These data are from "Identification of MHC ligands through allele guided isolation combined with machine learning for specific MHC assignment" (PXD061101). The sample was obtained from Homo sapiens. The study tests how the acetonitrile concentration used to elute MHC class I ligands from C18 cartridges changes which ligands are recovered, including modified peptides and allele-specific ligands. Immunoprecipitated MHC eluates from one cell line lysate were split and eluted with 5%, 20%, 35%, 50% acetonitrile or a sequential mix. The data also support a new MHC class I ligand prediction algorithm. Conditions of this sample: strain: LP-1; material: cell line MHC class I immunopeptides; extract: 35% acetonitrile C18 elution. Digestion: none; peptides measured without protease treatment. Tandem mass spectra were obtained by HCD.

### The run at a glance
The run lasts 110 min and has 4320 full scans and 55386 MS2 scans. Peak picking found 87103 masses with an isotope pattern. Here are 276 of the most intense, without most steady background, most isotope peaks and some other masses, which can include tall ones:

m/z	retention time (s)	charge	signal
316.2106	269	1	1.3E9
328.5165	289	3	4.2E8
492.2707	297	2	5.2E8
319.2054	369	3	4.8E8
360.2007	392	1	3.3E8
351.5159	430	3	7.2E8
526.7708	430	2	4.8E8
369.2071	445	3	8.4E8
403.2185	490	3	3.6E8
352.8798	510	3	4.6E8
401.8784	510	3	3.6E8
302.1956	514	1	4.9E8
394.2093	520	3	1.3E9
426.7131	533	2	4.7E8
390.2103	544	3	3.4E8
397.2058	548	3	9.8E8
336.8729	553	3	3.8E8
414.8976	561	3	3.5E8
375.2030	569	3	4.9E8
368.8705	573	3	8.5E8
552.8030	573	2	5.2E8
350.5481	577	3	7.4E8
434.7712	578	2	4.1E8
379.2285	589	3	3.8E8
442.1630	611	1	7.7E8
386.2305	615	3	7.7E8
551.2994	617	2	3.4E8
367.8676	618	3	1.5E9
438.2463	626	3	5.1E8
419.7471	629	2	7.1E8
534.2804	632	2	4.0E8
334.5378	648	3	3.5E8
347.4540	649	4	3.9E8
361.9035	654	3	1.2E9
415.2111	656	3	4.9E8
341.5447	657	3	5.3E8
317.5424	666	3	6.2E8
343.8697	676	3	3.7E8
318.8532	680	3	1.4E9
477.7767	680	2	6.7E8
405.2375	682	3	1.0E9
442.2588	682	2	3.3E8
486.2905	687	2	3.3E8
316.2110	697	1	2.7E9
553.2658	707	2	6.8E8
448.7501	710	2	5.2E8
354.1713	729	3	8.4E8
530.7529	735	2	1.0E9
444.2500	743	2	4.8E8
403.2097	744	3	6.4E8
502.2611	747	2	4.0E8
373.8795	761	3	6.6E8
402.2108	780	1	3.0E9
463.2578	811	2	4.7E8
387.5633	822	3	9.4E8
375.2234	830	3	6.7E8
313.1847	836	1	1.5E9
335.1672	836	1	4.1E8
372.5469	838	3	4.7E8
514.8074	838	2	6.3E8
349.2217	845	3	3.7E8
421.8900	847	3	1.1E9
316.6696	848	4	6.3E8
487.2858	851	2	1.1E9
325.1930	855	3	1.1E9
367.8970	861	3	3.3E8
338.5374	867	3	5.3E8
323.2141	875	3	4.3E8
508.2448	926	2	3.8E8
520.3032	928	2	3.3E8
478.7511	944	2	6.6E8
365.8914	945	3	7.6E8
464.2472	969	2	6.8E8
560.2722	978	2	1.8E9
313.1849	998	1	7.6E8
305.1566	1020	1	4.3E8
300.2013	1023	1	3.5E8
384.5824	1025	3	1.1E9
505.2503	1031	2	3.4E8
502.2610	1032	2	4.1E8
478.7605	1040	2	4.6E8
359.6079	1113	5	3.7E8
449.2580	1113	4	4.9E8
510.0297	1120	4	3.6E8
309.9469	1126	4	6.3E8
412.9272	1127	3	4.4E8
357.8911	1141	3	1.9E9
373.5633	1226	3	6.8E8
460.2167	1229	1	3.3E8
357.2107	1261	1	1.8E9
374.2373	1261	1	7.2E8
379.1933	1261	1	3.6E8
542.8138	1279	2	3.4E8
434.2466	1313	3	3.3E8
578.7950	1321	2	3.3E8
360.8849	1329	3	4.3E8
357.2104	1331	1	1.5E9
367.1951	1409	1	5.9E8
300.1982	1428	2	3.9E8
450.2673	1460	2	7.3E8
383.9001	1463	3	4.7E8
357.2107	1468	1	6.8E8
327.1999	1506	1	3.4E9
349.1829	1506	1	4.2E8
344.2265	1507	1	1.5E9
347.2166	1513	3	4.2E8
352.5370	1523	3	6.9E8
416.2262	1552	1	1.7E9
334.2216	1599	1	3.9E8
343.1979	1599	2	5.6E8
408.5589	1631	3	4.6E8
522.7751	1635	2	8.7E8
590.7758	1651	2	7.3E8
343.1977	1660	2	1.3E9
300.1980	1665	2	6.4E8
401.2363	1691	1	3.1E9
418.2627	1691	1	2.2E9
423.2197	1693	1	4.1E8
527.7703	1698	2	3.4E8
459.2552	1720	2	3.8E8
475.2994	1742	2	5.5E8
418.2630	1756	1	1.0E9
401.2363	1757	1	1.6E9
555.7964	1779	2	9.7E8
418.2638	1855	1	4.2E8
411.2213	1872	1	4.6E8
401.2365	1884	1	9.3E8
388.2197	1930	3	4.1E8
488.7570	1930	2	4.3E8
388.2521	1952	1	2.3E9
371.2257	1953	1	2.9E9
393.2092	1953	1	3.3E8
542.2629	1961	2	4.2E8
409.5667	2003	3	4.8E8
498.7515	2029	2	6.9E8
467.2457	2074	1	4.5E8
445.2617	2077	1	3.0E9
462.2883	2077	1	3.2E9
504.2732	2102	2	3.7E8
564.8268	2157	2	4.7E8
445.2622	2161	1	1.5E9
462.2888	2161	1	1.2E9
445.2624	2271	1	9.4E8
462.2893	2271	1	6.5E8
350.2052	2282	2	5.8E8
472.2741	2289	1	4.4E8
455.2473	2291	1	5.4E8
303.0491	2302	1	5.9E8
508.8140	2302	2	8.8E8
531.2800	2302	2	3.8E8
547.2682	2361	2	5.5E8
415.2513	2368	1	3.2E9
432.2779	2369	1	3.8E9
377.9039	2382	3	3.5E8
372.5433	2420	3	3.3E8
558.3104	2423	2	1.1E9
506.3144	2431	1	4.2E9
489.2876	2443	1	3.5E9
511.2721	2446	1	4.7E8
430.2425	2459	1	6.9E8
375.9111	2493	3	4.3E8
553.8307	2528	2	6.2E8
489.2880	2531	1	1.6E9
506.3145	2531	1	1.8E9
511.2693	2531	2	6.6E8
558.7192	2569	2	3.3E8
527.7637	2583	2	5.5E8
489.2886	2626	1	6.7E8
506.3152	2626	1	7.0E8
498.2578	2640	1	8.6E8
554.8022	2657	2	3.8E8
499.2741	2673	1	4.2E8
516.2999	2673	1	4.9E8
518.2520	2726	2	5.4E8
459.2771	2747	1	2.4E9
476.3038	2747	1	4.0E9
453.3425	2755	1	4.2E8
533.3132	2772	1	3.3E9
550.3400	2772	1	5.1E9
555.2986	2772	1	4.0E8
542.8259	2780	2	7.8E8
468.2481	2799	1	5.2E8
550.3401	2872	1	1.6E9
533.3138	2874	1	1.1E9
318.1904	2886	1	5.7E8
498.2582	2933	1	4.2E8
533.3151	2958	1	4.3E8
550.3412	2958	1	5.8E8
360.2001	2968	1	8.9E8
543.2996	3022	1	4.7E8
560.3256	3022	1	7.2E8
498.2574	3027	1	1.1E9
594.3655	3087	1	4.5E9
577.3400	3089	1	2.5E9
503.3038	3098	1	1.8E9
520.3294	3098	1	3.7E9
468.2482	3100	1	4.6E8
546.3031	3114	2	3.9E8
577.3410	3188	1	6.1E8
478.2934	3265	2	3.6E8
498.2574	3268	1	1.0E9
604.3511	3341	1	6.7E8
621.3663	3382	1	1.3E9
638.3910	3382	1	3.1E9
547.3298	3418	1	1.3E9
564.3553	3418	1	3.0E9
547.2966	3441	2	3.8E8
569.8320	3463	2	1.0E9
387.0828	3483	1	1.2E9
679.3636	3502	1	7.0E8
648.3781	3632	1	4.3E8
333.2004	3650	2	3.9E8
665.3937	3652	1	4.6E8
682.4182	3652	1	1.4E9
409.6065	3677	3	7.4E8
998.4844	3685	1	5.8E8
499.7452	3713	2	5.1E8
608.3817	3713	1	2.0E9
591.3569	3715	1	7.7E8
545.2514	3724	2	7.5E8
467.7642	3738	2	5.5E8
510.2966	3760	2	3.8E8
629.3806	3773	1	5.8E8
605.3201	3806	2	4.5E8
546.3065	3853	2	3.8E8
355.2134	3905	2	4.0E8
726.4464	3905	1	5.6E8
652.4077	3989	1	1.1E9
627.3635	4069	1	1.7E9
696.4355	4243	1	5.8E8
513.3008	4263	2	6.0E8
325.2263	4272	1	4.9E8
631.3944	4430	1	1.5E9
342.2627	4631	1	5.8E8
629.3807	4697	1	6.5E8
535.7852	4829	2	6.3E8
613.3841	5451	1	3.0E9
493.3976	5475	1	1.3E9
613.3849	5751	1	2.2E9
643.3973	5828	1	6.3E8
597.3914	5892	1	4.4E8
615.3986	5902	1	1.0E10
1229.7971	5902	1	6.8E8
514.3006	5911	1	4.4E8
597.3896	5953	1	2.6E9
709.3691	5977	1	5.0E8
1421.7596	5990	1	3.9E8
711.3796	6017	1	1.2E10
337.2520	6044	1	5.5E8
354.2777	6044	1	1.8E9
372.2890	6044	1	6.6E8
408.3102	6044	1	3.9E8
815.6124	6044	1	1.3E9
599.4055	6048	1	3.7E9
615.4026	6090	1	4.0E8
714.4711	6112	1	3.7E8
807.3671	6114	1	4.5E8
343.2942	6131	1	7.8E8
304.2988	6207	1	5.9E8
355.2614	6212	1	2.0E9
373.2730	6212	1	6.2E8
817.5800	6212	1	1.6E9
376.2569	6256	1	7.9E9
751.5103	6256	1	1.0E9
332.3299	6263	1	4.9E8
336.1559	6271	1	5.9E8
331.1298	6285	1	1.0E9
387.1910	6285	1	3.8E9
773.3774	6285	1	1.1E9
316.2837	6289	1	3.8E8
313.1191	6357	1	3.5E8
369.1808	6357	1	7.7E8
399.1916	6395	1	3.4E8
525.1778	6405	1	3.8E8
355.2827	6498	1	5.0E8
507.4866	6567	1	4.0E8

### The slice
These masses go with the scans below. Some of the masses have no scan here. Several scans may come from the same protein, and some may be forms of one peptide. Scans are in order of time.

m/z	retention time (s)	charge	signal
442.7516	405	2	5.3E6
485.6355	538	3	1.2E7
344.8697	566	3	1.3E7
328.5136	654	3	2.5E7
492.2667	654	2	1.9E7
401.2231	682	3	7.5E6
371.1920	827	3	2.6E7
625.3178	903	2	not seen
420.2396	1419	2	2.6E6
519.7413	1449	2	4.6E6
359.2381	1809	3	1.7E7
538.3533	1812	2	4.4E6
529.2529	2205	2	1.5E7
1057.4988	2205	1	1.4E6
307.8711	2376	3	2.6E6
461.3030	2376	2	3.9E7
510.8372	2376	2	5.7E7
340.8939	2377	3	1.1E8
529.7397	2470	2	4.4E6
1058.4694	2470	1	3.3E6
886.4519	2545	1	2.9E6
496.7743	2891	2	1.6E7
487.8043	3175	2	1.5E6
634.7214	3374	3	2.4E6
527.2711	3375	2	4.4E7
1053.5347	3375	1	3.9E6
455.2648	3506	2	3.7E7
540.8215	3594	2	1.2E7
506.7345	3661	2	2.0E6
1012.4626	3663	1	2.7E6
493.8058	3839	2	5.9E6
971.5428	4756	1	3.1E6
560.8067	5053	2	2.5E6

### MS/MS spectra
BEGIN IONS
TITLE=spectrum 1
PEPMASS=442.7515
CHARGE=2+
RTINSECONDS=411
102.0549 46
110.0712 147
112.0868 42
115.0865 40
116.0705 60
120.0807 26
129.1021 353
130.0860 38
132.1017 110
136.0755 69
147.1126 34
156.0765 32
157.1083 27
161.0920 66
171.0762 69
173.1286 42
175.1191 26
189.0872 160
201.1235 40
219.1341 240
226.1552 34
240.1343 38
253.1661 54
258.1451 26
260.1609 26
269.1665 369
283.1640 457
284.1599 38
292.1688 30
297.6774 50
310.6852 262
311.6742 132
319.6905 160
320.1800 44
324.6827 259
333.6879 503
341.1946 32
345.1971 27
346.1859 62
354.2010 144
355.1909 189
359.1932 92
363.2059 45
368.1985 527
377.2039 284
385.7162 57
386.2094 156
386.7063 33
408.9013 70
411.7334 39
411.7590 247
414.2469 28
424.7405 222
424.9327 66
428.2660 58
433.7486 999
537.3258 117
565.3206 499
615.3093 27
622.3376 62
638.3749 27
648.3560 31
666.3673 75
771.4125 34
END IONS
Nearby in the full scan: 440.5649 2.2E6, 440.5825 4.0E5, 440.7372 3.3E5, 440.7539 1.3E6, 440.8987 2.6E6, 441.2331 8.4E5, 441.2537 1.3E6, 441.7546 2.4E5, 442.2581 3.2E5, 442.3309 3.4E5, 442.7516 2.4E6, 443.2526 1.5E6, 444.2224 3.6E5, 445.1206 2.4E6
Peptide call: LRASHTSL
Estimated confidence: very high
From: Coiled-coil domain-containing protein 93 (CCDC93, Q567U6)
Peak annotations:
mz,ion
110.0712,imm(H)
112.0868,imm(R-NH3)
132.1017,y1
161.0920,int(TS-CO)
171.0762,int(TS-H2O)
189.0872,int(TS)
201.1235,y2-H2O
219.1341,y2
253.1661,b2-NH3
283.1640,b5++
320.1800,y3
324.6827,b6-H2O++
333.6879,b6++
368.1985,b7-H2O++
377.2039,b7++
386.2094,y7++
428.2660,b4
433.7486,precursor-H2O++
537.3258,a5
565.3206,b5
615.3093,y6
638.3749,a6
648.3560,b6-H2O
666.3673,b6
771.4125,y7

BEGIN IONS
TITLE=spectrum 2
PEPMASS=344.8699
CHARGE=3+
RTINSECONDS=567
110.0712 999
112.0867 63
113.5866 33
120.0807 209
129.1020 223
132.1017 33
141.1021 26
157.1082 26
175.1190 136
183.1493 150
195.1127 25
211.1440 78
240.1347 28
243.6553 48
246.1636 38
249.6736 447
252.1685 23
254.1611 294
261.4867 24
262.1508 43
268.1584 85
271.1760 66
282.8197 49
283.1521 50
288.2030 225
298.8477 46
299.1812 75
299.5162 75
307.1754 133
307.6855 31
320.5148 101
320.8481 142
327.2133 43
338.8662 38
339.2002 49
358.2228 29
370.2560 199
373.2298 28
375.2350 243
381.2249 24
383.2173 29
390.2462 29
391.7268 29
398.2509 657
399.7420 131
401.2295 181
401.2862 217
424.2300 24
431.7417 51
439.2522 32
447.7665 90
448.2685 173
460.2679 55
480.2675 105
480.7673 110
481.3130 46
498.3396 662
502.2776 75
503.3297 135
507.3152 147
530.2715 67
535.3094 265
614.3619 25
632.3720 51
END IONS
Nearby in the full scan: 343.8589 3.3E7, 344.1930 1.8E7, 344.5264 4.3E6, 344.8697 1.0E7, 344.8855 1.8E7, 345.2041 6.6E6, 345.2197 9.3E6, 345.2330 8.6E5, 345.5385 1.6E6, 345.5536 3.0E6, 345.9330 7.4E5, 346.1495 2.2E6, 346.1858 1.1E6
Peptide call: RPFEKSRL
Estimated confidence: very high
From: Small ribosomal subunit protein uS4 (RPS9, P46781)
Peak annotations:
mz,ion
112.0867,imm(R-NH3)
120.0807,imm(F)
132.1017,y1
243.6553,y4-NH3++
252.1685,y4++
254.1611,b2
271.1760,y2-NH3
288.2030,y2
307.6855,y5-H2O++
338.8662,precursor-H2O+++
339.2002,precursor-H2O+++ isotope
375.2350,y3
383.2173,b3-H2O
401.2295,b3
502.2776,a4
503.3297,y4
530.2715,b4
614.3619,y5-H2O
632.3720,y5
Likely also present: RVAAHPILR, 3+, precursor 344.89. Ions: y1 175.1190, b3 327.2133, b4 398.2509, y3 401.2862, y4 498.3396, b5 535.3094

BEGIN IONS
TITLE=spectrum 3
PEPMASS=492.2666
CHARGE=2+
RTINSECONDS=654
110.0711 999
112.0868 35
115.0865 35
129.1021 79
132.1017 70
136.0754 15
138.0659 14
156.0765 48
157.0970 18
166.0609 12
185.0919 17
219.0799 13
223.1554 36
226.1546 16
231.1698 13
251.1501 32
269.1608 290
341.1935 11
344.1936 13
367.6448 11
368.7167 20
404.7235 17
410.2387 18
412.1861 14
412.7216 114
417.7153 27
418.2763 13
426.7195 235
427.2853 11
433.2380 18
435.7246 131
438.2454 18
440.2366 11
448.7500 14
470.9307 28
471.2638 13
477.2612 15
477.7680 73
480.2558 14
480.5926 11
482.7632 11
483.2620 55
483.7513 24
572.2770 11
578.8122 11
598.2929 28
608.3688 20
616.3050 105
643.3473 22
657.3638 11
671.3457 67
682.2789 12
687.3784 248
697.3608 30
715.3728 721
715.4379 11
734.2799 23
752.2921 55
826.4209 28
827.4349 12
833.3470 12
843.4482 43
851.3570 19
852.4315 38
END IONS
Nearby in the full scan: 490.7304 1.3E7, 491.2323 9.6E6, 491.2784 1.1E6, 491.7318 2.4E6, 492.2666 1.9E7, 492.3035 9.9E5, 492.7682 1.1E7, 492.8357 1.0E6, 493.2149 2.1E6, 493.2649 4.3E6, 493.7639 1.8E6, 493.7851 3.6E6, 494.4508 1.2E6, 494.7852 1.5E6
Peptide call: SPRSSTVHI
Estimated confidence: very high
From: Transcription termination factor 2 (TTF2, Q9UNY4)
Peak annotations:
mz,ion
110.0711,imm(H)
112.0868,imm(R-NH3)
132.1017,y1
157.0970,a2
185.0919,b2
251.1501,y2-H2O
269.1608,y2
341.1935,b3
417.7153,b8-H2O++
426.7195,b8++
440.2366,y8-NH3++
448.7500,y8++
483.2620,precursor-H2O++
483.7513,precursor-NH3++
598.2929,b6-H2O
616.3050,b6
687.3784,a7
697.3608,b7-H2O
715.3728,b7
852.4315,b8

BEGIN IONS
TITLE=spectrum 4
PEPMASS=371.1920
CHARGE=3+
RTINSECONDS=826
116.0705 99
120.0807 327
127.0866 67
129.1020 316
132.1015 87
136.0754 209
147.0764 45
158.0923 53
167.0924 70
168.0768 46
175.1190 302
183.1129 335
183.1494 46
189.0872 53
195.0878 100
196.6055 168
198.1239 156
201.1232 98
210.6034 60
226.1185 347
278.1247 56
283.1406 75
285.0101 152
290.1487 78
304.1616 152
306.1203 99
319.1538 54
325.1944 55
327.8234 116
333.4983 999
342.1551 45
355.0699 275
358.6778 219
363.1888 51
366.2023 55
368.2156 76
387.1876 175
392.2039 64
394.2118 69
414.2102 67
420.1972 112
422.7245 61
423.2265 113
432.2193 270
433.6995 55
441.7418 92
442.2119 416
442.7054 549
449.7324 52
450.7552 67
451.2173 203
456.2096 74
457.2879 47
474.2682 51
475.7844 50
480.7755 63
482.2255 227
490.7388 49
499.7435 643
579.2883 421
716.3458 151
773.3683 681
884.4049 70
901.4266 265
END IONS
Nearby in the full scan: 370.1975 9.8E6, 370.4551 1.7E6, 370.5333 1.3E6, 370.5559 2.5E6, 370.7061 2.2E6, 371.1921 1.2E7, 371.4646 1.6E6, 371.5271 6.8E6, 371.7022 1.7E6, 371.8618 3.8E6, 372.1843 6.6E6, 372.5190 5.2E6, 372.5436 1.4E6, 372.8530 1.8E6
Peptide call: LPQGHFQER
Estimated confidence: very high
From: Transcription termination factor 2 (TTF2, Q9UNY4)
Peak annotations:
mz,ion
120.0807,imm(F)
158.0923,y1-NH3
167.0924,int(GH-CO)
175.1190,y1
183.1494,a2
195.0878,int(GH)
198.1239,int(PQ-CO)
226.1185,int(PQ)
283.1406,int(PQG)
290.1487,y4++
304.1616,y2
333.4983,y8+++
342.1551,int(GHF)
358.6778,y5++
387.1876,y6++
414.2102,y3-H2O
420.1972,int(PQGH)
432.2193,y3
442.2119,y7-H2O++
442.7054,y7-NH3++
451.2173,y7++
490.7388,y8-H2O++
499.7435,y8++
579.2883,y4
716.3458,y5
773.3683,y6
884.4049,y7-NH3
901.4266,y7

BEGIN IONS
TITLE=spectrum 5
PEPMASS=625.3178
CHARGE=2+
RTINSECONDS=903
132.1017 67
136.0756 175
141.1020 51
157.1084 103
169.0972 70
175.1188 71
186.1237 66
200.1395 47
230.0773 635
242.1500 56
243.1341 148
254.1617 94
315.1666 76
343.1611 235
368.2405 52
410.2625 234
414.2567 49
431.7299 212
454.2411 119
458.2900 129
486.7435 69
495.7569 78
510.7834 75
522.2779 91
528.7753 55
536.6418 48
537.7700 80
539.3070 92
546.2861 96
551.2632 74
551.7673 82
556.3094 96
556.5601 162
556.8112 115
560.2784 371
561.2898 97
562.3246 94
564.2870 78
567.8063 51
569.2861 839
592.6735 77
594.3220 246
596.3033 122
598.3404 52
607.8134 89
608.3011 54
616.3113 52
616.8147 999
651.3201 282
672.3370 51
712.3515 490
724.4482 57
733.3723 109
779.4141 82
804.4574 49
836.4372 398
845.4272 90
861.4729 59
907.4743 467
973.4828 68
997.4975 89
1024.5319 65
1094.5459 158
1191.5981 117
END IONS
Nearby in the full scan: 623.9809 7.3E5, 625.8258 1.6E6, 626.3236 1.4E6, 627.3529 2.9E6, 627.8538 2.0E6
Peptide call: DNIAGKSFQNR
Estimated confidence: very high
From: N-acetylglucosamine-1-phosphotransferase subunits alpha/beta (GNPTAB, Q3T906)
Peak annotations:
mz,ion
157.1084,y1-H2O
175.1188,y1
230.0773,b2
242.1500,int(IAG)
315.1666,a3
343.1611,b3
454.2411,y8++
510.7834,y9++
564.2870,y4
567.8063,y10++
616.3113,precursor-H2O++
651.3201,y5
779.4141,y6
836.4372,y7
907.4743,y8

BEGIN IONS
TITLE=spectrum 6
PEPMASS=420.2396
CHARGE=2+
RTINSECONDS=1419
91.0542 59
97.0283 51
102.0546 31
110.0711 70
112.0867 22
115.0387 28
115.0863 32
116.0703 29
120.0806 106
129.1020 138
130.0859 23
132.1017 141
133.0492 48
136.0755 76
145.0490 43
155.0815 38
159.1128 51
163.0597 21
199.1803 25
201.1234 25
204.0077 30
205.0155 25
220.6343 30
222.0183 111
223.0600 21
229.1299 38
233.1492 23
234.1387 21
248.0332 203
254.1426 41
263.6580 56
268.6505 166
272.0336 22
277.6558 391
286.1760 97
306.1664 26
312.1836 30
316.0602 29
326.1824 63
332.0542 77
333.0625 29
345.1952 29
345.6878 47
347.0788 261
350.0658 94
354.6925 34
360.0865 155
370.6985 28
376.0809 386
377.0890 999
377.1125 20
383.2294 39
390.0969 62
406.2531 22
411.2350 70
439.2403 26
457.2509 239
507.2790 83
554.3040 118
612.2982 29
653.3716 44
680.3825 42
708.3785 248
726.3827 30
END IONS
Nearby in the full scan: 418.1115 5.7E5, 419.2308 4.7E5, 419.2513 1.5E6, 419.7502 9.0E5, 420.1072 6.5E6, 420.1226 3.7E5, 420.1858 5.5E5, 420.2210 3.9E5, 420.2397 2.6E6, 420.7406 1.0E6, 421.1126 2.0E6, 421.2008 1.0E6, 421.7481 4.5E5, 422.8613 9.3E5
Peptide call: SVRGGPPGL
Estimated confidence: very high
From: Immunoglobulin superfamily member 8 (IGSF8, Q969P0)
Peak annotations:
mz,ion
112.0867,imm(R-NH3)
132.1017,y1
159.1128,a2
229.1299,b5++
268.6505,b6-H2O++
277.6558,b6++
286.1760,y3
326.1824,b7++
345.6878,b8-H2O++
354.6925,b8++
383.2294,y4
411.2350,precursor-H2O++
439.2403,b5-H2O
457.2509,b5
554.3040,b6
653.3716,y7
680.3825,a8
708.3785,b8

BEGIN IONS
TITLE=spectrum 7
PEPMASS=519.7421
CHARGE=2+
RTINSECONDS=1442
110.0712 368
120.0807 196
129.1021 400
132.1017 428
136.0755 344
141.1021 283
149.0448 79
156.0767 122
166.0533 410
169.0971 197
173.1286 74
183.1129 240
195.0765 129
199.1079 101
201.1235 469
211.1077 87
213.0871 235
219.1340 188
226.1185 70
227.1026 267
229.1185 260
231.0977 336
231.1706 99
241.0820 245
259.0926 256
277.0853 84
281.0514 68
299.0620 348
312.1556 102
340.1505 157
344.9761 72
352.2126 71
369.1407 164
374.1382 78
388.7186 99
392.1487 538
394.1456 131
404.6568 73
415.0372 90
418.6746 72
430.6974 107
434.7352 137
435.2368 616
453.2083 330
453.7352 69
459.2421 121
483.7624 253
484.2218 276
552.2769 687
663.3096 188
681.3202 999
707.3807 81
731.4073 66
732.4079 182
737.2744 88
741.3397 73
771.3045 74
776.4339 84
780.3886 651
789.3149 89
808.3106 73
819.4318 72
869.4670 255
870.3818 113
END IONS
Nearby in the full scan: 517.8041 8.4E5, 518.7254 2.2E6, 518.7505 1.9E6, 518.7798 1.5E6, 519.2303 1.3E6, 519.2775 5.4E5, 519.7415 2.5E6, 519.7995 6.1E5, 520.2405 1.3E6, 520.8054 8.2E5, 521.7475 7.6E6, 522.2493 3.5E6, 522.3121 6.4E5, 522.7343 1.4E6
Peptide call: EEVEVRDY
Estimated confidence: very high
From: ATP-dependent RNA helicase SUPV3L1, mitochondrial (SUPV3L1, Q8IYB8)
Peak annotations:
mz,ion
136.0755,imm(Y)
231.0977,a2
241.0820,b2-H2O
259.0926,b2
340.1505,b3-H2O
453.2083,y3
552.2769,y4
663.3096,y5-H2O
681.3202,y5
780.3886,y6

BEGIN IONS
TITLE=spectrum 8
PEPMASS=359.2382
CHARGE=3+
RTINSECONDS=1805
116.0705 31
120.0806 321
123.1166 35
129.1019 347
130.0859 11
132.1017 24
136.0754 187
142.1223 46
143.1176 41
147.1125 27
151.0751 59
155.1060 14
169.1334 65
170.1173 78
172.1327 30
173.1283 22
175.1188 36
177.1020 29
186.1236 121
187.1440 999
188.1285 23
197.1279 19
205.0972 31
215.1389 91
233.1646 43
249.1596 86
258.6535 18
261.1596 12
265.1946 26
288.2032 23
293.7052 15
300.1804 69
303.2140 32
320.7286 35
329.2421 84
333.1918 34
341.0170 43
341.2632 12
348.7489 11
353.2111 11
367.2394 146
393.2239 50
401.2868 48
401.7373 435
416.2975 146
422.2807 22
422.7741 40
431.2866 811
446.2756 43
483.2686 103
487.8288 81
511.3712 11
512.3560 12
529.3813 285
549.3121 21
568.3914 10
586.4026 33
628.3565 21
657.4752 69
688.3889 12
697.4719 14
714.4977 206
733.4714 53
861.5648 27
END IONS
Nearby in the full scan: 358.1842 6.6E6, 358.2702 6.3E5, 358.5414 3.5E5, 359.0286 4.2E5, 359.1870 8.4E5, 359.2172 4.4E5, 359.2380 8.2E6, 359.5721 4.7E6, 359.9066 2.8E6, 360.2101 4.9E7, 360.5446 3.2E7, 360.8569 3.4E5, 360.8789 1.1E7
Peptide call: TIFGKIIRK
Estimated confidence: very high
From: Adenosine 5'-monophosphoramidase HINT1 (HINT1, P49773)
Peak annotations:
mz,ion
120.0806,imm(F)
129.1019,y1-H2O
130.0859,y1-NH3
147.1125,y1
177.1020,int(FG-CO)
186.1236,int(GK)
187.1440,a2
197.1279,b2-H2O
205.0972,int(FG)
215.1389,b2
233.1646,int(IF-CO)
261.1596,int(IF)
265.1946,y4++
303.2140,y2
320.7286,y5-NH3++
329.2421,y5++
333.1918,int(FGK)
416.2975,y3
422.7741,y7-NH3++
431.2866,y7++
446.2756,int(IFGK)
487.8288,y8++
511.3712,y4-H2O
512.3560,y4-NH3
529.3813,y4
657.4752,y5
697.4719,y6-NH3
714.4977,y6
861.5648,y7

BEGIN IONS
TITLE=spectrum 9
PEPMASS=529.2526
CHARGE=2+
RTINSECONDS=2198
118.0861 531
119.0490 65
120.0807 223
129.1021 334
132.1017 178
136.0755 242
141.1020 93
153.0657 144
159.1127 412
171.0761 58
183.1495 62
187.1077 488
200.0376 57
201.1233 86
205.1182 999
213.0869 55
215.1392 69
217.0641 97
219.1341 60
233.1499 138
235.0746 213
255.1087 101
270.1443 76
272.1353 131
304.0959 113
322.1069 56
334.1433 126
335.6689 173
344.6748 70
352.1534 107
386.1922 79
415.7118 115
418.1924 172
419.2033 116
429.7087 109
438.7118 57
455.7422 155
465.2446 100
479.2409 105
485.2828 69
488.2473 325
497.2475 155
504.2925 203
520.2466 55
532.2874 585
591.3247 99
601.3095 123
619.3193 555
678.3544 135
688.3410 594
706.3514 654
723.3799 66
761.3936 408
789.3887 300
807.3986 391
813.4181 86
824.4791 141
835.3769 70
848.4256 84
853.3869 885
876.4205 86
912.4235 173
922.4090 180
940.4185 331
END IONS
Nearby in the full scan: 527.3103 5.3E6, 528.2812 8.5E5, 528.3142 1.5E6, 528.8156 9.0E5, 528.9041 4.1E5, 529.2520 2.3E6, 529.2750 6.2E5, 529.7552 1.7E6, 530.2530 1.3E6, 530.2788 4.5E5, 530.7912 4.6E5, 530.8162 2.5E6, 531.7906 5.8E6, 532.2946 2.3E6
Peptide call: DRFLSSM(+15.99)SV
Estimated confidence: very high
From: Cyclin-A2 (CCNA2, P20248)
Peak annotations:
mz,ion
118.0861,y1
120.0807,imm(F)
187.1077,y2-H2O
201.1233,int(LS)
205.1182,y2
217.0641,int(SM(+15.99)-H2O)
235.0746,int(SM(+15.99))
255.1087,b2-NH3
272.1353,b2
304.0959,int(SSM(+15.99)-H2O)
322.1069,int(SSM(+15.99))
334.1433,y3-H2O
344.6748,b6-H2O++
352.1534,y3
418.1924,b7-H2O++
419.2033,b3
504.2925,a4
520.2466,precursor-H2O++
532.2874,b4
591.3247,a5
601.3095,b5-H2O
619.3193,b5
678.3544,a6
688.3410,b6-H2O
706.3514,b6
789.3887,b7-CH4SO
835.3769,b7-H2O
853.3869,b7
876.4205,b8-CH4SO
912.4235,a8
922.4090,b8-H2O
940.4185,b8

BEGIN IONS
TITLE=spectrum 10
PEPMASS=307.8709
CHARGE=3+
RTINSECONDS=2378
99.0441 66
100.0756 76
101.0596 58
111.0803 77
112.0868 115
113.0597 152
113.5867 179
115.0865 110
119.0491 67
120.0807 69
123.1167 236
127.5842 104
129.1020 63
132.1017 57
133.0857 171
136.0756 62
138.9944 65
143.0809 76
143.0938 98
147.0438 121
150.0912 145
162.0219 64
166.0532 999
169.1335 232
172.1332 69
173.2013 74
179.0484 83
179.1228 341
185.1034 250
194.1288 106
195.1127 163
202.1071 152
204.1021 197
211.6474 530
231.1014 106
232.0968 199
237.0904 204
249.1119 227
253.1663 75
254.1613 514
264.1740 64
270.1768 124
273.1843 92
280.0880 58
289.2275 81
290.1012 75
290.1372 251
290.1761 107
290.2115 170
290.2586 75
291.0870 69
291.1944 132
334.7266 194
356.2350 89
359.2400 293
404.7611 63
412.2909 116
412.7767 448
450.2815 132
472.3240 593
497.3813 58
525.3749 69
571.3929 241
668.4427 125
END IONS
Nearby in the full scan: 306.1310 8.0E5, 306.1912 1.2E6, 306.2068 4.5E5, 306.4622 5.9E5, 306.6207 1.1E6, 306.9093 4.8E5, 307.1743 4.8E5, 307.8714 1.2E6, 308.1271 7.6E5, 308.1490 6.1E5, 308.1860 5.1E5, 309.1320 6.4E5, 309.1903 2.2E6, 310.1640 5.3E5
Peptide call: PRPVLRAL
Estimated confidence: very high
From: ATP-dependent RNA helicase DDX24 (DDX24, Q9GZR7)
Peak annotations:
mz,ion
112.0868,imm(R-NH3)
127.5842,b2++
132.1017,y1
254.1613,b2
273.1843,b5-H2O++
334.7266,y6++
359.2400,y3
412.7767,y7++
450.2815,b4
472.3240,y4
571.3929,y5
668.4427,y6

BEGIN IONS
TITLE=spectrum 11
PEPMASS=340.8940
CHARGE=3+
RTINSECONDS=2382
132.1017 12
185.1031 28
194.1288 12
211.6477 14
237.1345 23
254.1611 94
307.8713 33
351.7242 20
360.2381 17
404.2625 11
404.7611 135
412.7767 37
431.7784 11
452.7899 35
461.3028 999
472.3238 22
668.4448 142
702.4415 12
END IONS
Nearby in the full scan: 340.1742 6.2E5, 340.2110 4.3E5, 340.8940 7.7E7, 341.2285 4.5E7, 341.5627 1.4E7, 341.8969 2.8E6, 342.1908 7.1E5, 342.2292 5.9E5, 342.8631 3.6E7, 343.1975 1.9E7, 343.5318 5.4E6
Relative to scan 10, this peptide measures about 99.07 Da heavier. The peaks in common include that scan's y1, y4, y6 and y7++.
Peptide call: VPRPVLRAL
Estimated confidence: very high
From: ATP-dependent RNA helicase DDX24 (DDX24, Q9GZR7)
Peak annotations:
mz,ion
132.1017,y1
254.1611,int(PR)
307.8713,y8+++
404.2625,y7-NH3++
412.7767,y7++
452.7899,y8-NH3++
461.3028,y8++
472.3238,y4
668.4448,y6

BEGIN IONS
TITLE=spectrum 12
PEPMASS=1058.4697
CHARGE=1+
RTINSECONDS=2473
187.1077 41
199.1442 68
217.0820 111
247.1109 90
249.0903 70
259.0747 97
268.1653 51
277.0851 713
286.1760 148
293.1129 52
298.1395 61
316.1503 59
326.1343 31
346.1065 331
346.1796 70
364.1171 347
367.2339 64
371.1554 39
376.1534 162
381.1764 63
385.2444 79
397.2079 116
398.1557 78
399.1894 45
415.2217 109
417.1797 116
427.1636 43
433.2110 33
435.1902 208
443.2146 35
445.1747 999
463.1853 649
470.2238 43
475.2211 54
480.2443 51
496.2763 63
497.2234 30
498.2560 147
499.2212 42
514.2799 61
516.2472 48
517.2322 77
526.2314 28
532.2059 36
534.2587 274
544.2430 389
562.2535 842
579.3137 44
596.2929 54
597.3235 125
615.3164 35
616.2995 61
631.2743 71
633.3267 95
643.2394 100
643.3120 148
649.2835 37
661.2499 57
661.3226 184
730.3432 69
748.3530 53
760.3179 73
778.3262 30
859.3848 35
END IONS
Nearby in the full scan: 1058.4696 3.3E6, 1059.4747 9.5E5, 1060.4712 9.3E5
Peptide call: M(+15.99)ESVVVSEY
Estimated confidence: very high
From: Nuclear pore complex protein Nup205 (NUP205, Q92621)
Peak annotations:
mz,ion
187.1077,int(SV)
199.1442,int(VV)
217.0820,int(ES)
249.0903,a2
268.1653,int(SVV-H2O)
277.0851,b2
286.1760,int(SVV)
293.1129,y2-H2O
298.1395,int(ESV-H2O)
316.1503,int(ESV)
364.1171,b3
385.2444,int(SVVV)
398.1557,y3
399.1894,b4-CH4SO
415.2217,int(ESVV)
435.1902,a4
445.1747,b4-H2O
463.1853,b4
497.2234,y4
498.2560,b5-CH4SO
534.2587,a5
544.2430,b5-H2O
562.2535,b5
596.2929,y5
597.3235,b6-CH4SO
633.3267,a6
643.3120,b6-H2O
661.3226,b6
730.3432,b7-H2O
748.3530,b7
859.3848,b8-H2O

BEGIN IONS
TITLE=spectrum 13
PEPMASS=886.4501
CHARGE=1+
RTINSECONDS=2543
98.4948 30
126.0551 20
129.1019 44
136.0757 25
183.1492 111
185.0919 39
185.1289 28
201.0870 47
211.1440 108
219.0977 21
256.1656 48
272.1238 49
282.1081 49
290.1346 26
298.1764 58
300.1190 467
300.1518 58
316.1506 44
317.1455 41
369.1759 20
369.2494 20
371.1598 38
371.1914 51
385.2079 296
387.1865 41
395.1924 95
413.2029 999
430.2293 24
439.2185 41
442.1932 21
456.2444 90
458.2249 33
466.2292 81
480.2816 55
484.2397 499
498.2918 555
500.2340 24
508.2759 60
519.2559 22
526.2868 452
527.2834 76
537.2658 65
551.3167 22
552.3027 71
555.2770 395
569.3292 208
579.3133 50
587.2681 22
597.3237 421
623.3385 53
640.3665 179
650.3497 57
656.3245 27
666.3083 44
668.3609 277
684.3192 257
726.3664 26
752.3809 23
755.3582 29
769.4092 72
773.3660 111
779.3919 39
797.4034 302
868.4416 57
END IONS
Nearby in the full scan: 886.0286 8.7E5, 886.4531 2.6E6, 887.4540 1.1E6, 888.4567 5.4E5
Peptide call: LPSDIAAEA
Estimated confidence: very high
From: ATP-dependent RNA helicase DDX24 (DDX24, Q9GZR7)
Peak annotations:
mz,ion
183.1492,a2
185.0919,int(PS)
185.1289,int(IA)
201.0870,y2-H2O
211.1440,b2
219.0977,y2
256.1656,int(IAA)
272.1238,y3-H2O
282.1081,int(PSD-H2O)
290.1346,y3
298.1764,b3
300.1190,int(PSD)
316.1506,int(SDI)
371.1914,int(DIAA)
385.2079,a4
387.1865,int(SDIA)
395.1924,b4-H2O
413.2029,b4
456.2444,y5-H2O
484.2397,int(PSDIA)
498.2918,a5
508.2759,b5-H2O
526.2868,b5
555.2770,int(PSDIAA)
569.3292,a6
579.3133,b6-H2O
597.3237,b6
640.3665,a7
650.3497,b7-H2O
668.3609,b7
755.3582,y8-H2O
769.4092,a8
773.3660,y8
779.3919,b8-H2O
797.4034,b8
868.4416,precursor-H2O

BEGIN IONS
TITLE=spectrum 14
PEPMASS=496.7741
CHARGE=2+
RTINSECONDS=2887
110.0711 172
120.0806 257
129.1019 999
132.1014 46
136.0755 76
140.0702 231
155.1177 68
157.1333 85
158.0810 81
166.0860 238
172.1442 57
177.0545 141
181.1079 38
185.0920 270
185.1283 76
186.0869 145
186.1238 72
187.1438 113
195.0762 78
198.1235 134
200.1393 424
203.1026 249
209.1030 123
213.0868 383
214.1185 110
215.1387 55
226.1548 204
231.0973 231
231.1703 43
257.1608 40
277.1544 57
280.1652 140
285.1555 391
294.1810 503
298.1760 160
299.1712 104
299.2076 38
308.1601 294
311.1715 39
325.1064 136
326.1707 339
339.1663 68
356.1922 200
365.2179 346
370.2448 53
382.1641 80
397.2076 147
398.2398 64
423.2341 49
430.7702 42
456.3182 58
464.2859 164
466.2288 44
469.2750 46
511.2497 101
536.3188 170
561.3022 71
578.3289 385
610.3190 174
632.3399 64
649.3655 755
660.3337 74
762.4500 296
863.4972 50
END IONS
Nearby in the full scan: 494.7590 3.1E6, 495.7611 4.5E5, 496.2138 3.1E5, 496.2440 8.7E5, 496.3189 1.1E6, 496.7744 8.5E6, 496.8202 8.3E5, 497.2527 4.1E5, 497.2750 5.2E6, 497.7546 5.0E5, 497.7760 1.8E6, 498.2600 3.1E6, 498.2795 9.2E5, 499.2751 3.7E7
Peptide call: ETIANVAKF
Estimated confidence: very high
From: Outer dynein arm-docking complex subunit 2 (ODAD2, Q5T2S8)
Peak annotations:
mz,ion
120.0806,imm(F)
157.1333,int(IA-CO)
166.0860,y1
172.1442,int(AK-CO)
185.1283,int(IA)
186.0869,int(AN)
186.1238,int(NV-CO)
187.1438,int(TI-CO)
200.1393,int(AK)
203.1026,a2
213.0868,b2-H2O
214.1185,int(NV)
215.1387,int(TI)
231.0973,b2
277.1544,y2-NH3
285.1555,int(ANV)
294.1810,y2
299.1712,int(IAN)
299.2076,int(VAK)
326.1707,b3-H2O
356.1922,int(ANVA)
365.2179,y3
397.2076,b4-H2O
398.2398,int(IANV)
464.2859,y4
511.2497,b5-H2O
561.3022,y5-NH3
578.3289,y5
610.3190,b6-H2O
632.3399,y6-NH3
649.3655,y6
762.4500,y7
863.4972,y8

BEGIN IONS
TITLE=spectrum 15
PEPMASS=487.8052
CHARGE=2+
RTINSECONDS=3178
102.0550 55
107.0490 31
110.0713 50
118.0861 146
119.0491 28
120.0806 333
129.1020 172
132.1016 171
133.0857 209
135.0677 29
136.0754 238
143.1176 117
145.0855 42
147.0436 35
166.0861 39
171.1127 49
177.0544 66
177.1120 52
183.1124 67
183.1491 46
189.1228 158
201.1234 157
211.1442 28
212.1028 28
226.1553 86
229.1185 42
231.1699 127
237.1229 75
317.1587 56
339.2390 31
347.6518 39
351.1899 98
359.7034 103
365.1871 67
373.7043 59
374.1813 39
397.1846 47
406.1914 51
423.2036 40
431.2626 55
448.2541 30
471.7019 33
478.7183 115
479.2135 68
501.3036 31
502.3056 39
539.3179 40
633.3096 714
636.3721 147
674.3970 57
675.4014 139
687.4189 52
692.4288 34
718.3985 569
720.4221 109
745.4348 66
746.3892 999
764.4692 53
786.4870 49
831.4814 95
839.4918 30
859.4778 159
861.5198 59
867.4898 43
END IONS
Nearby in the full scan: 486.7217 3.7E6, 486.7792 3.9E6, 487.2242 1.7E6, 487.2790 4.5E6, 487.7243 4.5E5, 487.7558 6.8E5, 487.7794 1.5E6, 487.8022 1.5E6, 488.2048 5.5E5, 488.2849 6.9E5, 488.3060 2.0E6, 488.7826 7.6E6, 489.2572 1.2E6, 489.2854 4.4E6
Peptide call: LPKPPPGVGL
Estimated confidence: high
From: Zinc finger CCCH domain-containing protein 4 (ZC3H4, Q9UPT8) (or a close relative)
Peak annotations:
mz,ion
132.1016,y1
171.1127,y2-H2O
183.1491,a2
189.1228,y2
211.1442,b2
339.2390,b3
431.2626,y9++
539.3179,y6
636.3721,y7
687.4189,b7
764.4692,y8
786.4870,b8
861.5198,y9

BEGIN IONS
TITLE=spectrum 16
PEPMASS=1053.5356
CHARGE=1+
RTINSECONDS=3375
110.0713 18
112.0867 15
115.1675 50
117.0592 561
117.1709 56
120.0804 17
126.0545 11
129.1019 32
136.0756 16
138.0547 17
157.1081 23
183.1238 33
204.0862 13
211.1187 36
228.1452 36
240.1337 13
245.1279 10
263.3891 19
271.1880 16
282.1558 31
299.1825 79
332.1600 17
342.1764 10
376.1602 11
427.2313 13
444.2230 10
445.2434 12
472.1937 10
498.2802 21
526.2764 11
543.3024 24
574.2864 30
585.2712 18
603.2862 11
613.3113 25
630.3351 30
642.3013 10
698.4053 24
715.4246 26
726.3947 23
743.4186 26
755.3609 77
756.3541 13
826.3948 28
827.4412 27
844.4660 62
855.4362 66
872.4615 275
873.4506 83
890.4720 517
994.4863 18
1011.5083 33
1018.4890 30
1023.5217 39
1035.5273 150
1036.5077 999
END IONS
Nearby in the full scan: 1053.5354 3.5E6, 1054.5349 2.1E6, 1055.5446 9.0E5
Peptide call: RAAPFSLEY
Estimated confidence: very high
From: Inorganic pyrophosphatase (PPA1, Q15181)
Peak annotations:
mz,ion
112.0867,imm(R-NH3)
120.0804,imm(F)
136.0756,imm(Y)
228.1452,b2
240.1337,int(AAP)
245.1279,int(PF)
271.1880,a3
299.1825,b3
332.1600,int(PFS)
445.2434,int(PFSL)
526.2764,b5-NH3
543.3024,b5
574.2864,int(PFSLE)
613.3113,b6-NH3
630.3351,b6
715.4246,a7
726.3947,b7-NH3
743.4186,b7
755.3609,y6
826.3948,y7
844.4660,a8
855.4362,b8-NH3
872.4615,b8
1035.5273,precursor-H2O
1036.5077,precursor-NH3

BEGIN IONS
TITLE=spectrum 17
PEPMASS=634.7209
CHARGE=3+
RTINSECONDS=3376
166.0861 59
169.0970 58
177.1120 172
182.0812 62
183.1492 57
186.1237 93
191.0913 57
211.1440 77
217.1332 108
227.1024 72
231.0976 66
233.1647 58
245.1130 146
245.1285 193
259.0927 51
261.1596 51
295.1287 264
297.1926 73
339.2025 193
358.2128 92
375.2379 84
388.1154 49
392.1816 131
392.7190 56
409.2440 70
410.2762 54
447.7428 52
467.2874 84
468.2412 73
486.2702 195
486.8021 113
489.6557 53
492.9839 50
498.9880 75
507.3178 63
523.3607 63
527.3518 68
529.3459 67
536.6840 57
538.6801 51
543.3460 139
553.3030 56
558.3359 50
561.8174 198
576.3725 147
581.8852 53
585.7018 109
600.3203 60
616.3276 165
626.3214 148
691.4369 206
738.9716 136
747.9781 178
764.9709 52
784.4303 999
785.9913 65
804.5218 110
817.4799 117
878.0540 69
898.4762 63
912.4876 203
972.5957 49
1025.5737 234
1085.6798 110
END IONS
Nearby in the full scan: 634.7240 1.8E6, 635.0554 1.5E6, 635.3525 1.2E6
Peptide call: FGKIIRKEIPAKIIFE
Estimated confidence: high
From: Adenosine 5'-monophosphoramidase HINT1 (HINT1, P49773)
Peak annotations:
mz,ion
295.1287,y2
297.1926,int(PAK)
409.2440,y7++
410.2762,int(IPAK)
486.8021,b8++
523.3607,int(PAKII)
543.3460,b9++
585.7018,y15+++
691.4369,b12++
738.9716,b13-H2O++
747.9781,b13++
804.5218,b14++
817.4799,y7
878.0540,b15++
972.5957,b8
1085.6798,b9

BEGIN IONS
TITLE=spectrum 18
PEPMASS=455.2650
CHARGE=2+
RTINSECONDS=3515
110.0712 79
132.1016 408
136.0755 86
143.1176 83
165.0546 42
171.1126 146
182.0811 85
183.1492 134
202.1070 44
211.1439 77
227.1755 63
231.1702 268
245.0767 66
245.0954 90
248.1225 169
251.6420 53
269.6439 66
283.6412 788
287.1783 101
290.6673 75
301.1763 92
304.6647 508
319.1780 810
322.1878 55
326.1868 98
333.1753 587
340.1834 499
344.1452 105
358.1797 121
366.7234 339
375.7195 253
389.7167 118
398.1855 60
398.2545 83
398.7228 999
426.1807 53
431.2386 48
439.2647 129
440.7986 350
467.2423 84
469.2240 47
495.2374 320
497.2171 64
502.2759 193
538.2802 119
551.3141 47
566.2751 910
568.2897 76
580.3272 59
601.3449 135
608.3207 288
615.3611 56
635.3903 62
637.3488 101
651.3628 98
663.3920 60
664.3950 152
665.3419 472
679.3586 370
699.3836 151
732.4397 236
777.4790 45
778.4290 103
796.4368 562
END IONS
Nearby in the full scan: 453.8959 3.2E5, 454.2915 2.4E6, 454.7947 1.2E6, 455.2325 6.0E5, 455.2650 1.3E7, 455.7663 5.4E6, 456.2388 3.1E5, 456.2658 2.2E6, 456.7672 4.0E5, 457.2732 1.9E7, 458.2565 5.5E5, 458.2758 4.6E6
Peptide call: IPM(+15.99)IHAVL
Estimated confidence: very high
From: ATP-dependent RNA helicase DDX24 (DDX24, Q9GZR7)
Peak annotations:
mz,ion
110.0712,imm(H)
132.1016,y1
183.1492,a2
211.1439,b2
231.1702,y2
304.6647,b5++
322.1878,int(IHA)
340.1834,b6++
358.1797,b3
366.7234,y7-CH4SO++
389.7167,b7++
398.1855,int(M(+15.99)IH)
398.7228,y7++
439.2647,y4
469.2240,int(M(+15.99)IHA)
495.2374,int(PM(+15.99)IH)
566.2751,int(PM(+15.99)IHA)
580.3272,a5
608.3207,b5
615.3611,b6-CH4SO
635.3903,y6-CH4SO
651.3628,a6
665.3419,int(PM(+15.99)IHAV)
679.3586,b6
699.3836,y6
732.4397,y7-CH4SO
778.4290,b7
796.4368,y7

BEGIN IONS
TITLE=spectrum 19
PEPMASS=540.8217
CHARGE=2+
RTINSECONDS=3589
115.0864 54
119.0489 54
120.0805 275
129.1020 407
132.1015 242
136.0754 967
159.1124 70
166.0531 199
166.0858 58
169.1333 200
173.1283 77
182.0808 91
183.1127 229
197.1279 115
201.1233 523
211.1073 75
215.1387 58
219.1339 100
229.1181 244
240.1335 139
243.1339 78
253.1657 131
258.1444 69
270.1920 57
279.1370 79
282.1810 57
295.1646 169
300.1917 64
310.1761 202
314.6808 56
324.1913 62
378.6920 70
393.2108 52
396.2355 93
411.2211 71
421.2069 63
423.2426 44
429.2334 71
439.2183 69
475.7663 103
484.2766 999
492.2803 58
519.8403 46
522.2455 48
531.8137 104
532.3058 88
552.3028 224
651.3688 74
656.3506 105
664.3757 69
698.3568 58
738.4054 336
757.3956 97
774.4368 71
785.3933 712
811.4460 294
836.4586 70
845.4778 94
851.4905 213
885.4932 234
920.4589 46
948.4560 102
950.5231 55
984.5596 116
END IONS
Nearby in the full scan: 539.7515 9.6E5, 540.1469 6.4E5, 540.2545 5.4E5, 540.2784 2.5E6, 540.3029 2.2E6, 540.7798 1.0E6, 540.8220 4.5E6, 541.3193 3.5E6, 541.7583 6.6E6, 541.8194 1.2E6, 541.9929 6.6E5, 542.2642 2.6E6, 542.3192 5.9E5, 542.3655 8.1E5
Peptide call: unidentified

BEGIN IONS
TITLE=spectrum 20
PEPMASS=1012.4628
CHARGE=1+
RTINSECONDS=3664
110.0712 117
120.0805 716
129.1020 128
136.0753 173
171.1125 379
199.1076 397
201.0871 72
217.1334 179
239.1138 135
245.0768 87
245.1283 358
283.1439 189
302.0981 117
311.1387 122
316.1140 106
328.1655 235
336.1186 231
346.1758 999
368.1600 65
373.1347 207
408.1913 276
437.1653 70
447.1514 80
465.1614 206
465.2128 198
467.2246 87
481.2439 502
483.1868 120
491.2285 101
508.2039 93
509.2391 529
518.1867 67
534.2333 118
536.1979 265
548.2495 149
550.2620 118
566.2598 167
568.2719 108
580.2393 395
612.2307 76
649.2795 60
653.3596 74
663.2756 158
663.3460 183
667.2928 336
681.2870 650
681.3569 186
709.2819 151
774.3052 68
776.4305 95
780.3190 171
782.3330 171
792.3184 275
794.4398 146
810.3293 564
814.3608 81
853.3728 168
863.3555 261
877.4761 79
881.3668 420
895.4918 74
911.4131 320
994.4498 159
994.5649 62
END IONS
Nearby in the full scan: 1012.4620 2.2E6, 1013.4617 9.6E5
Peptide call: TPFYGDEAL
Estimated confidence: very high
From: Transcription factor JunD (JUND, P17535)
Peak annotations:
mz,ion
120.0805,imm(F)
136.0753,imm(Y)
171.1125,a2
199.1076,b2
201.0871,int(EA)
217.1334,int(PF-CO)
245.0768,int(DE)
245.1283,int(PF)
283.1439,int(FY-CO)
302.0981,int(GDE)
311.1387,int(FY)
316.1140,int(DEA)
336.1186,int(YGD)
346.1758,b3
368.1600,int(FYG)
373.1347,int(GDEA)
408.1913,int(PFY)
465.1614,int(YGDE)
465.2128,int(PFYG)
481.2439,a4
483.1868,int(FYGD)
491.2285,b4-H2O
509.2391,b4
548.2495,b5-H2O
566.2598,b5
580.2393,int(PFYGD)
649.2795,y6-H2O
663.2756,b6-H2O
667.2928,y6
681.2870,b6
709.2819,int(PFYGDE)
782.3330,a7
792.3184,b7-H2O
810.3293,b7
814.3608,y7
853.3728,a8
863.3555,b8-H2O
881.3668,b8
911.4131,y8
994.4498,precursor-H2O

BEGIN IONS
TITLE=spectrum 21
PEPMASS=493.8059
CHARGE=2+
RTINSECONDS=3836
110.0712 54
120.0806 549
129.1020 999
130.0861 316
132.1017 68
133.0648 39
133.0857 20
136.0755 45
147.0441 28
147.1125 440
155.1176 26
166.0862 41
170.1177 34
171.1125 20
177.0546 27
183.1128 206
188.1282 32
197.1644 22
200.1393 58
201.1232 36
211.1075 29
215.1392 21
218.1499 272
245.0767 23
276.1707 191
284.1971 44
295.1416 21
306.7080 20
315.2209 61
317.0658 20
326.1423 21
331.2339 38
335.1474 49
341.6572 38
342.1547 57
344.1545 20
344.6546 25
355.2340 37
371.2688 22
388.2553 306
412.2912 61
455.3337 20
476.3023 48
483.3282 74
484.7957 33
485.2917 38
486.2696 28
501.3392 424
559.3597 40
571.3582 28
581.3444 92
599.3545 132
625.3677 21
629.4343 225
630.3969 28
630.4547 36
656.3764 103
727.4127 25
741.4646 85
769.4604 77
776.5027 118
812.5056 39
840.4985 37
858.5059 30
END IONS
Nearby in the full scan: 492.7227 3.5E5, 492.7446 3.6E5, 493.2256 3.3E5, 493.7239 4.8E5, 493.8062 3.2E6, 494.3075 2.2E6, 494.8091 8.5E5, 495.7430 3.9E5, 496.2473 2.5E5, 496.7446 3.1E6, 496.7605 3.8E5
Peptide call: (-17.03)-QVFKLGLAK
Estimated confidence: very high
From: Small ribosomal subunit protein uS4 (RPS9, P46781)
Peak annotations:
mz,ion
120.0806,imm(F)
129.1020,y1-H2O
130.0861,y1-NH3
147.1125,y1
171.1125,int(LG)
183.1128,a2
200.1393,y2-H2O
201.1232,y2-NH3
211.1075,b2
218.1499,y2
276.1707,int(FK)
284.1971,int(LGL)
306.7080,y6-NH3++
315.2209,y6++
331.2339,y3
355.2340,int(LGLA)
388.2553,y4
412.2912,int(KLGL)
484.7957,precursor-H2O++
485.2917,precursor-NH3++
486.2696,b4
501.3392,y5
571.3582,a5
581.3444,b5-H2O
599.3545,b5
629.4343,y6
656.3764,b6
741.4646,a7
769.4604,b7
776.5027,y7
812.5056,a8
840.4985,b8

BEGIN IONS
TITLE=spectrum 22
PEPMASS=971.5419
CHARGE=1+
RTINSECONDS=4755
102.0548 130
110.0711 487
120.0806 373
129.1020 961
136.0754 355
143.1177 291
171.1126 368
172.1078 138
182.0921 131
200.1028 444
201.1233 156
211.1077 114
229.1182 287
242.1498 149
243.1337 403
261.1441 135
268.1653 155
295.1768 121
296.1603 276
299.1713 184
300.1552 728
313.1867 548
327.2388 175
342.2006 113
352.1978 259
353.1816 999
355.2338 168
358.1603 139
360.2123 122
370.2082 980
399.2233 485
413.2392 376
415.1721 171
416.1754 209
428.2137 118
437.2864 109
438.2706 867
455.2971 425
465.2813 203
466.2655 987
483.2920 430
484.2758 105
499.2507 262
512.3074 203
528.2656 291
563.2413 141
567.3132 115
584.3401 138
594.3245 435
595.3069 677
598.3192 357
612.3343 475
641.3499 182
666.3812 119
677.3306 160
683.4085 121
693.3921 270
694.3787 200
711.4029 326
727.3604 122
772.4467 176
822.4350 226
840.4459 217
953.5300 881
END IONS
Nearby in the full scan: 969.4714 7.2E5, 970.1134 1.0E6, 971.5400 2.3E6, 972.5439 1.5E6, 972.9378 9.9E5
Peptide call: QAIGIEVEL
Estimated confidence: very high
From: Nuclear pore complex protein Nup205 (NUP205, Q92621)
Peak annotations:
mz,ion
102.0548,imm(E)
143.1177,int(IG-CO)
171.1126,int(IG)
172.1078,a2
200.1028,b2
201.1233,int(EV-CO)
211.1077,int(EV-H2O)
229.1182,int(EV)
242.1498,int(AIG)
243.1337,y2-H2O
261.1441,y2
300.1552,int(GIE)
313.1867,b3
342.2006,y3-H2O
352.1978,b4-H2O
353.1816,b4-NH3
355.2338,int(AIGI)
358.1603,int(EVE)
360.2123,y3
370.2082,b4
399.2233,int(GIEV)
413.2392,int(IGIE)
455.2971,a5
465.2813,b5-H2O
466.2655,b5-NH3
483.2920,b5
584.3401,a6
594.3245,b6-H2O
595.3069,b6-NH3
612.3343,b6
641.3499,y6-H2O
683.4085,a7
693.3921,b7-H2O
694.3787,b7-NH3
711.4029,b7
772.4467,y7
822.4350,b8-H2O
840.4459,b8
953.5300,precursor-H2O

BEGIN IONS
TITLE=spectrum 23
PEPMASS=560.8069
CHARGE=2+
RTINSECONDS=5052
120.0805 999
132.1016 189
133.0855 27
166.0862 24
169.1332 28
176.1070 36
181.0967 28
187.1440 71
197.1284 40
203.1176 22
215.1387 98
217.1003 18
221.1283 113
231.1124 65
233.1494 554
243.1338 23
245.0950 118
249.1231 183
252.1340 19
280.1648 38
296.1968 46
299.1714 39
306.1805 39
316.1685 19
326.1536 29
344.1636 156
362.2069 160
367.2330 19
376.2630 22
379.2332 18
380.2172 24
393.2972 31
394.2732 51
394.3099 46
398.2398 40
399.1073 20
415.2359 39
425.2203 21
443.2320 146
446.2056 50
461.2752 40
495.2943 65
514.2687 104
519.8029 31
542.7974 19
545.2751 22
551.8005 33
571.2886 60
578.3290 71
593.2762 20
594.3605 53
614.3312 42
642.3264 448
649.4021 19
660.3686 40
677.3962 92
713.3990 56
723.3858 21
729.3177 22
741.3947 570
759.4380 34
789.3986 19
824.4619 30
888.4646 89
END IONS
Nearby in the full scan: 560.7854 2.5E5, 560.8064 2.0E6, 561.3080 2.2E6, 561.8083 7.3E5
Peptide call: M(+15.99)PVVAGAVFTL
Estimated confidence: very high
From: Nuclear pore complex protein Nup205 (NUP205, Q92621)
Peak annotations:
mz,ion
120.0805,imm(F)
132.1016,y1
169.1332,int(PV-CO)
181.0967,b2-CH4SO
197.1284,int(PV)
215.1387,y2-H2O
217.1003,a2
221.1283,int(FT-CO)
231.1124,int(FT-H2O)
233.1494,y2
245.0950,b2
249.1231,int(FT)
280.1648,b3-CH4SO
296.1968,int(PVV)
299.1714,int(VAGA)
316.1685,a3
326.1536,b3-H2O
344.1636,b3
362.2069,y3-H2O
367.2330,int(PVVA)
379.2332,b4-CH4SO
380.2172,y3
415.2359,a4
425.2203,b4-H2O
443.2320,b4
461.2752,y4-H2O
495.2943,int(PVVAGA)
514.2687,b5
551.8005,precursor-H2O++
571.2886,b6
578.3290,b7-CH4SO
614.3312,a7
642.3264,b7
660.3686,y7-H2O
677.3962,b8-CH4SO
713.3990,a8
723.3858,b8-H2O
741.3947,b8
759.4380,y8-H2O
824.4619,b9-CH4SO
888.4646,b9

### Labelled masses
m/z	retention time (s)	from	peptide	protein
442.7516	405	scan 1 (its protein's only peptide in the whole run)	LRASHTSL	CCDC93 (rests on one peptide)
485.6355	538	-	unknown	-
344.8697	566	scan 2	RPFEKSRL	RPS9
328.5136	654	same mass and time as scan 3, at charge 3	SPRSSTVHI	TTF2
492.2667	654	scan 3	SPRSSTVHI	TTF2
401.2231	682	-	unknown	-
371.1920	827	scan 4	LPQGHFQER	TTF2
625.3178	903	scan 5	DNIAGKSFQNR	GNPTAB
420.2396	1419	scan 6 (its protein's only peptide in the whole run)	SVRGGPPGL	IGSF8 (rests on one peptide)
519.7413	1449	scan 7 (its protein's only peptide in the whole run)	EEVEVRDY	SUPV3L1 (rests on one peptide)
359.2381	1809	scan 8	TIFGKIIRK	HINT1
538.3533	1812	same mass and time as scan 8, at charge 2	TIFGKIIRK	HINT1
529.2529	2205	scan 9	DRFLSSM(+15.99)SV	CCNA2
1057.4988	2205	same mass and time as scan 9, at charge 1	DRFLSSM(+15.99)SV	CCNA2
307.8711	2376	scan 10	PRPVLRAL	DDX24
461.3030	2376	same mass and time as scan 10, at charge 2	PRPVLRAL	DDX24
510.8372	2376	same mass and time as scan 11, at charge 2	VPRPVLRAL	DDX24
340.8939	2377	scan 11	VPRPVLRAL	DDX24
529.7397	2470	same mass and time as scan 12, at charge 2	M(+15.99)ESVVVSEY	NUP205
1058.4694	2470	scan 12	M(+15.99)ESVVVSEY	NUP205
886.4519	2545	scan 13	LPSDIAAEA	DDX24
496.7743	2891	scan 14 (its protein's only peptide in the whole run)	ETIANVAKF	ODAD2 (rests on one peptide)
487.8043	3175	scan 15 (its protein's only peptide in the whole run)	LPKPPPGVGL	ZC3H4 (or a close relative) (rests on one peptide)
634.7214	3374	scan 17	FGKIIRKEIPAKIIFE	HINT1
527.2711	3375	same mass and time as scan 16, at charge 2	RAAPFSLEY	PPA1
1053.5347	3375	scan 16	RAAPFSLEY	PPA1
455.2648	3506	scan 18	IPM(+15.99)IHAVL	DDX24
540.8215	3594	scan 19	unknown	-
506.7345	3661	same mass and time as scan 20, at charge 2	TPFYGDEAL	JUND
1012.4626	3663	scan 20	TPFYGDEAL	JUND
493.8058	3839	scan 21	(-17.03)-QVFKLGLAK	RPS9
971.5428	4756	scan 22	QAIGIEVEL	NUP205
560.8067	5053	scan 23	M(+15.99)PVVAGAVFTL	NUP205

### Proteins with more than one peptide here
- Scans 2 and 21: 2 peptides of Small ribosomal subunit protein uS4 (RPS9, P46781). These scans cover residues 18-25 and 113-121 of its 194 residues.
- Scans 3 and 4: 2 peptides of Transcription termination factor 2 (TTF2, Q9UNY4). These scans cover residues 308-316 and 908-916 of its 1162 residues.
- Scans 8 and 17: 2 peptides of Adenosine 5'-monophosphoramidase HINT1 (HINT1, P49773). These scans cover residues 17-34 of its 126 residues.
- Scans 10, 11, 13 and 18: 4 peptides of ATP-dependent RNA helicase DDX24 (DDX24, Q9GZR7). These scans cover residues 199-207, 249-256 and 309-317 of its 859 residues.
- Scans 12, 22 and 23: 3 peptides of Nuclear pore complex protein Nup205 (NUP205, Q92621). These scans cover residues 373-381, 683-691 and 1332-1342 of its 2012 residues.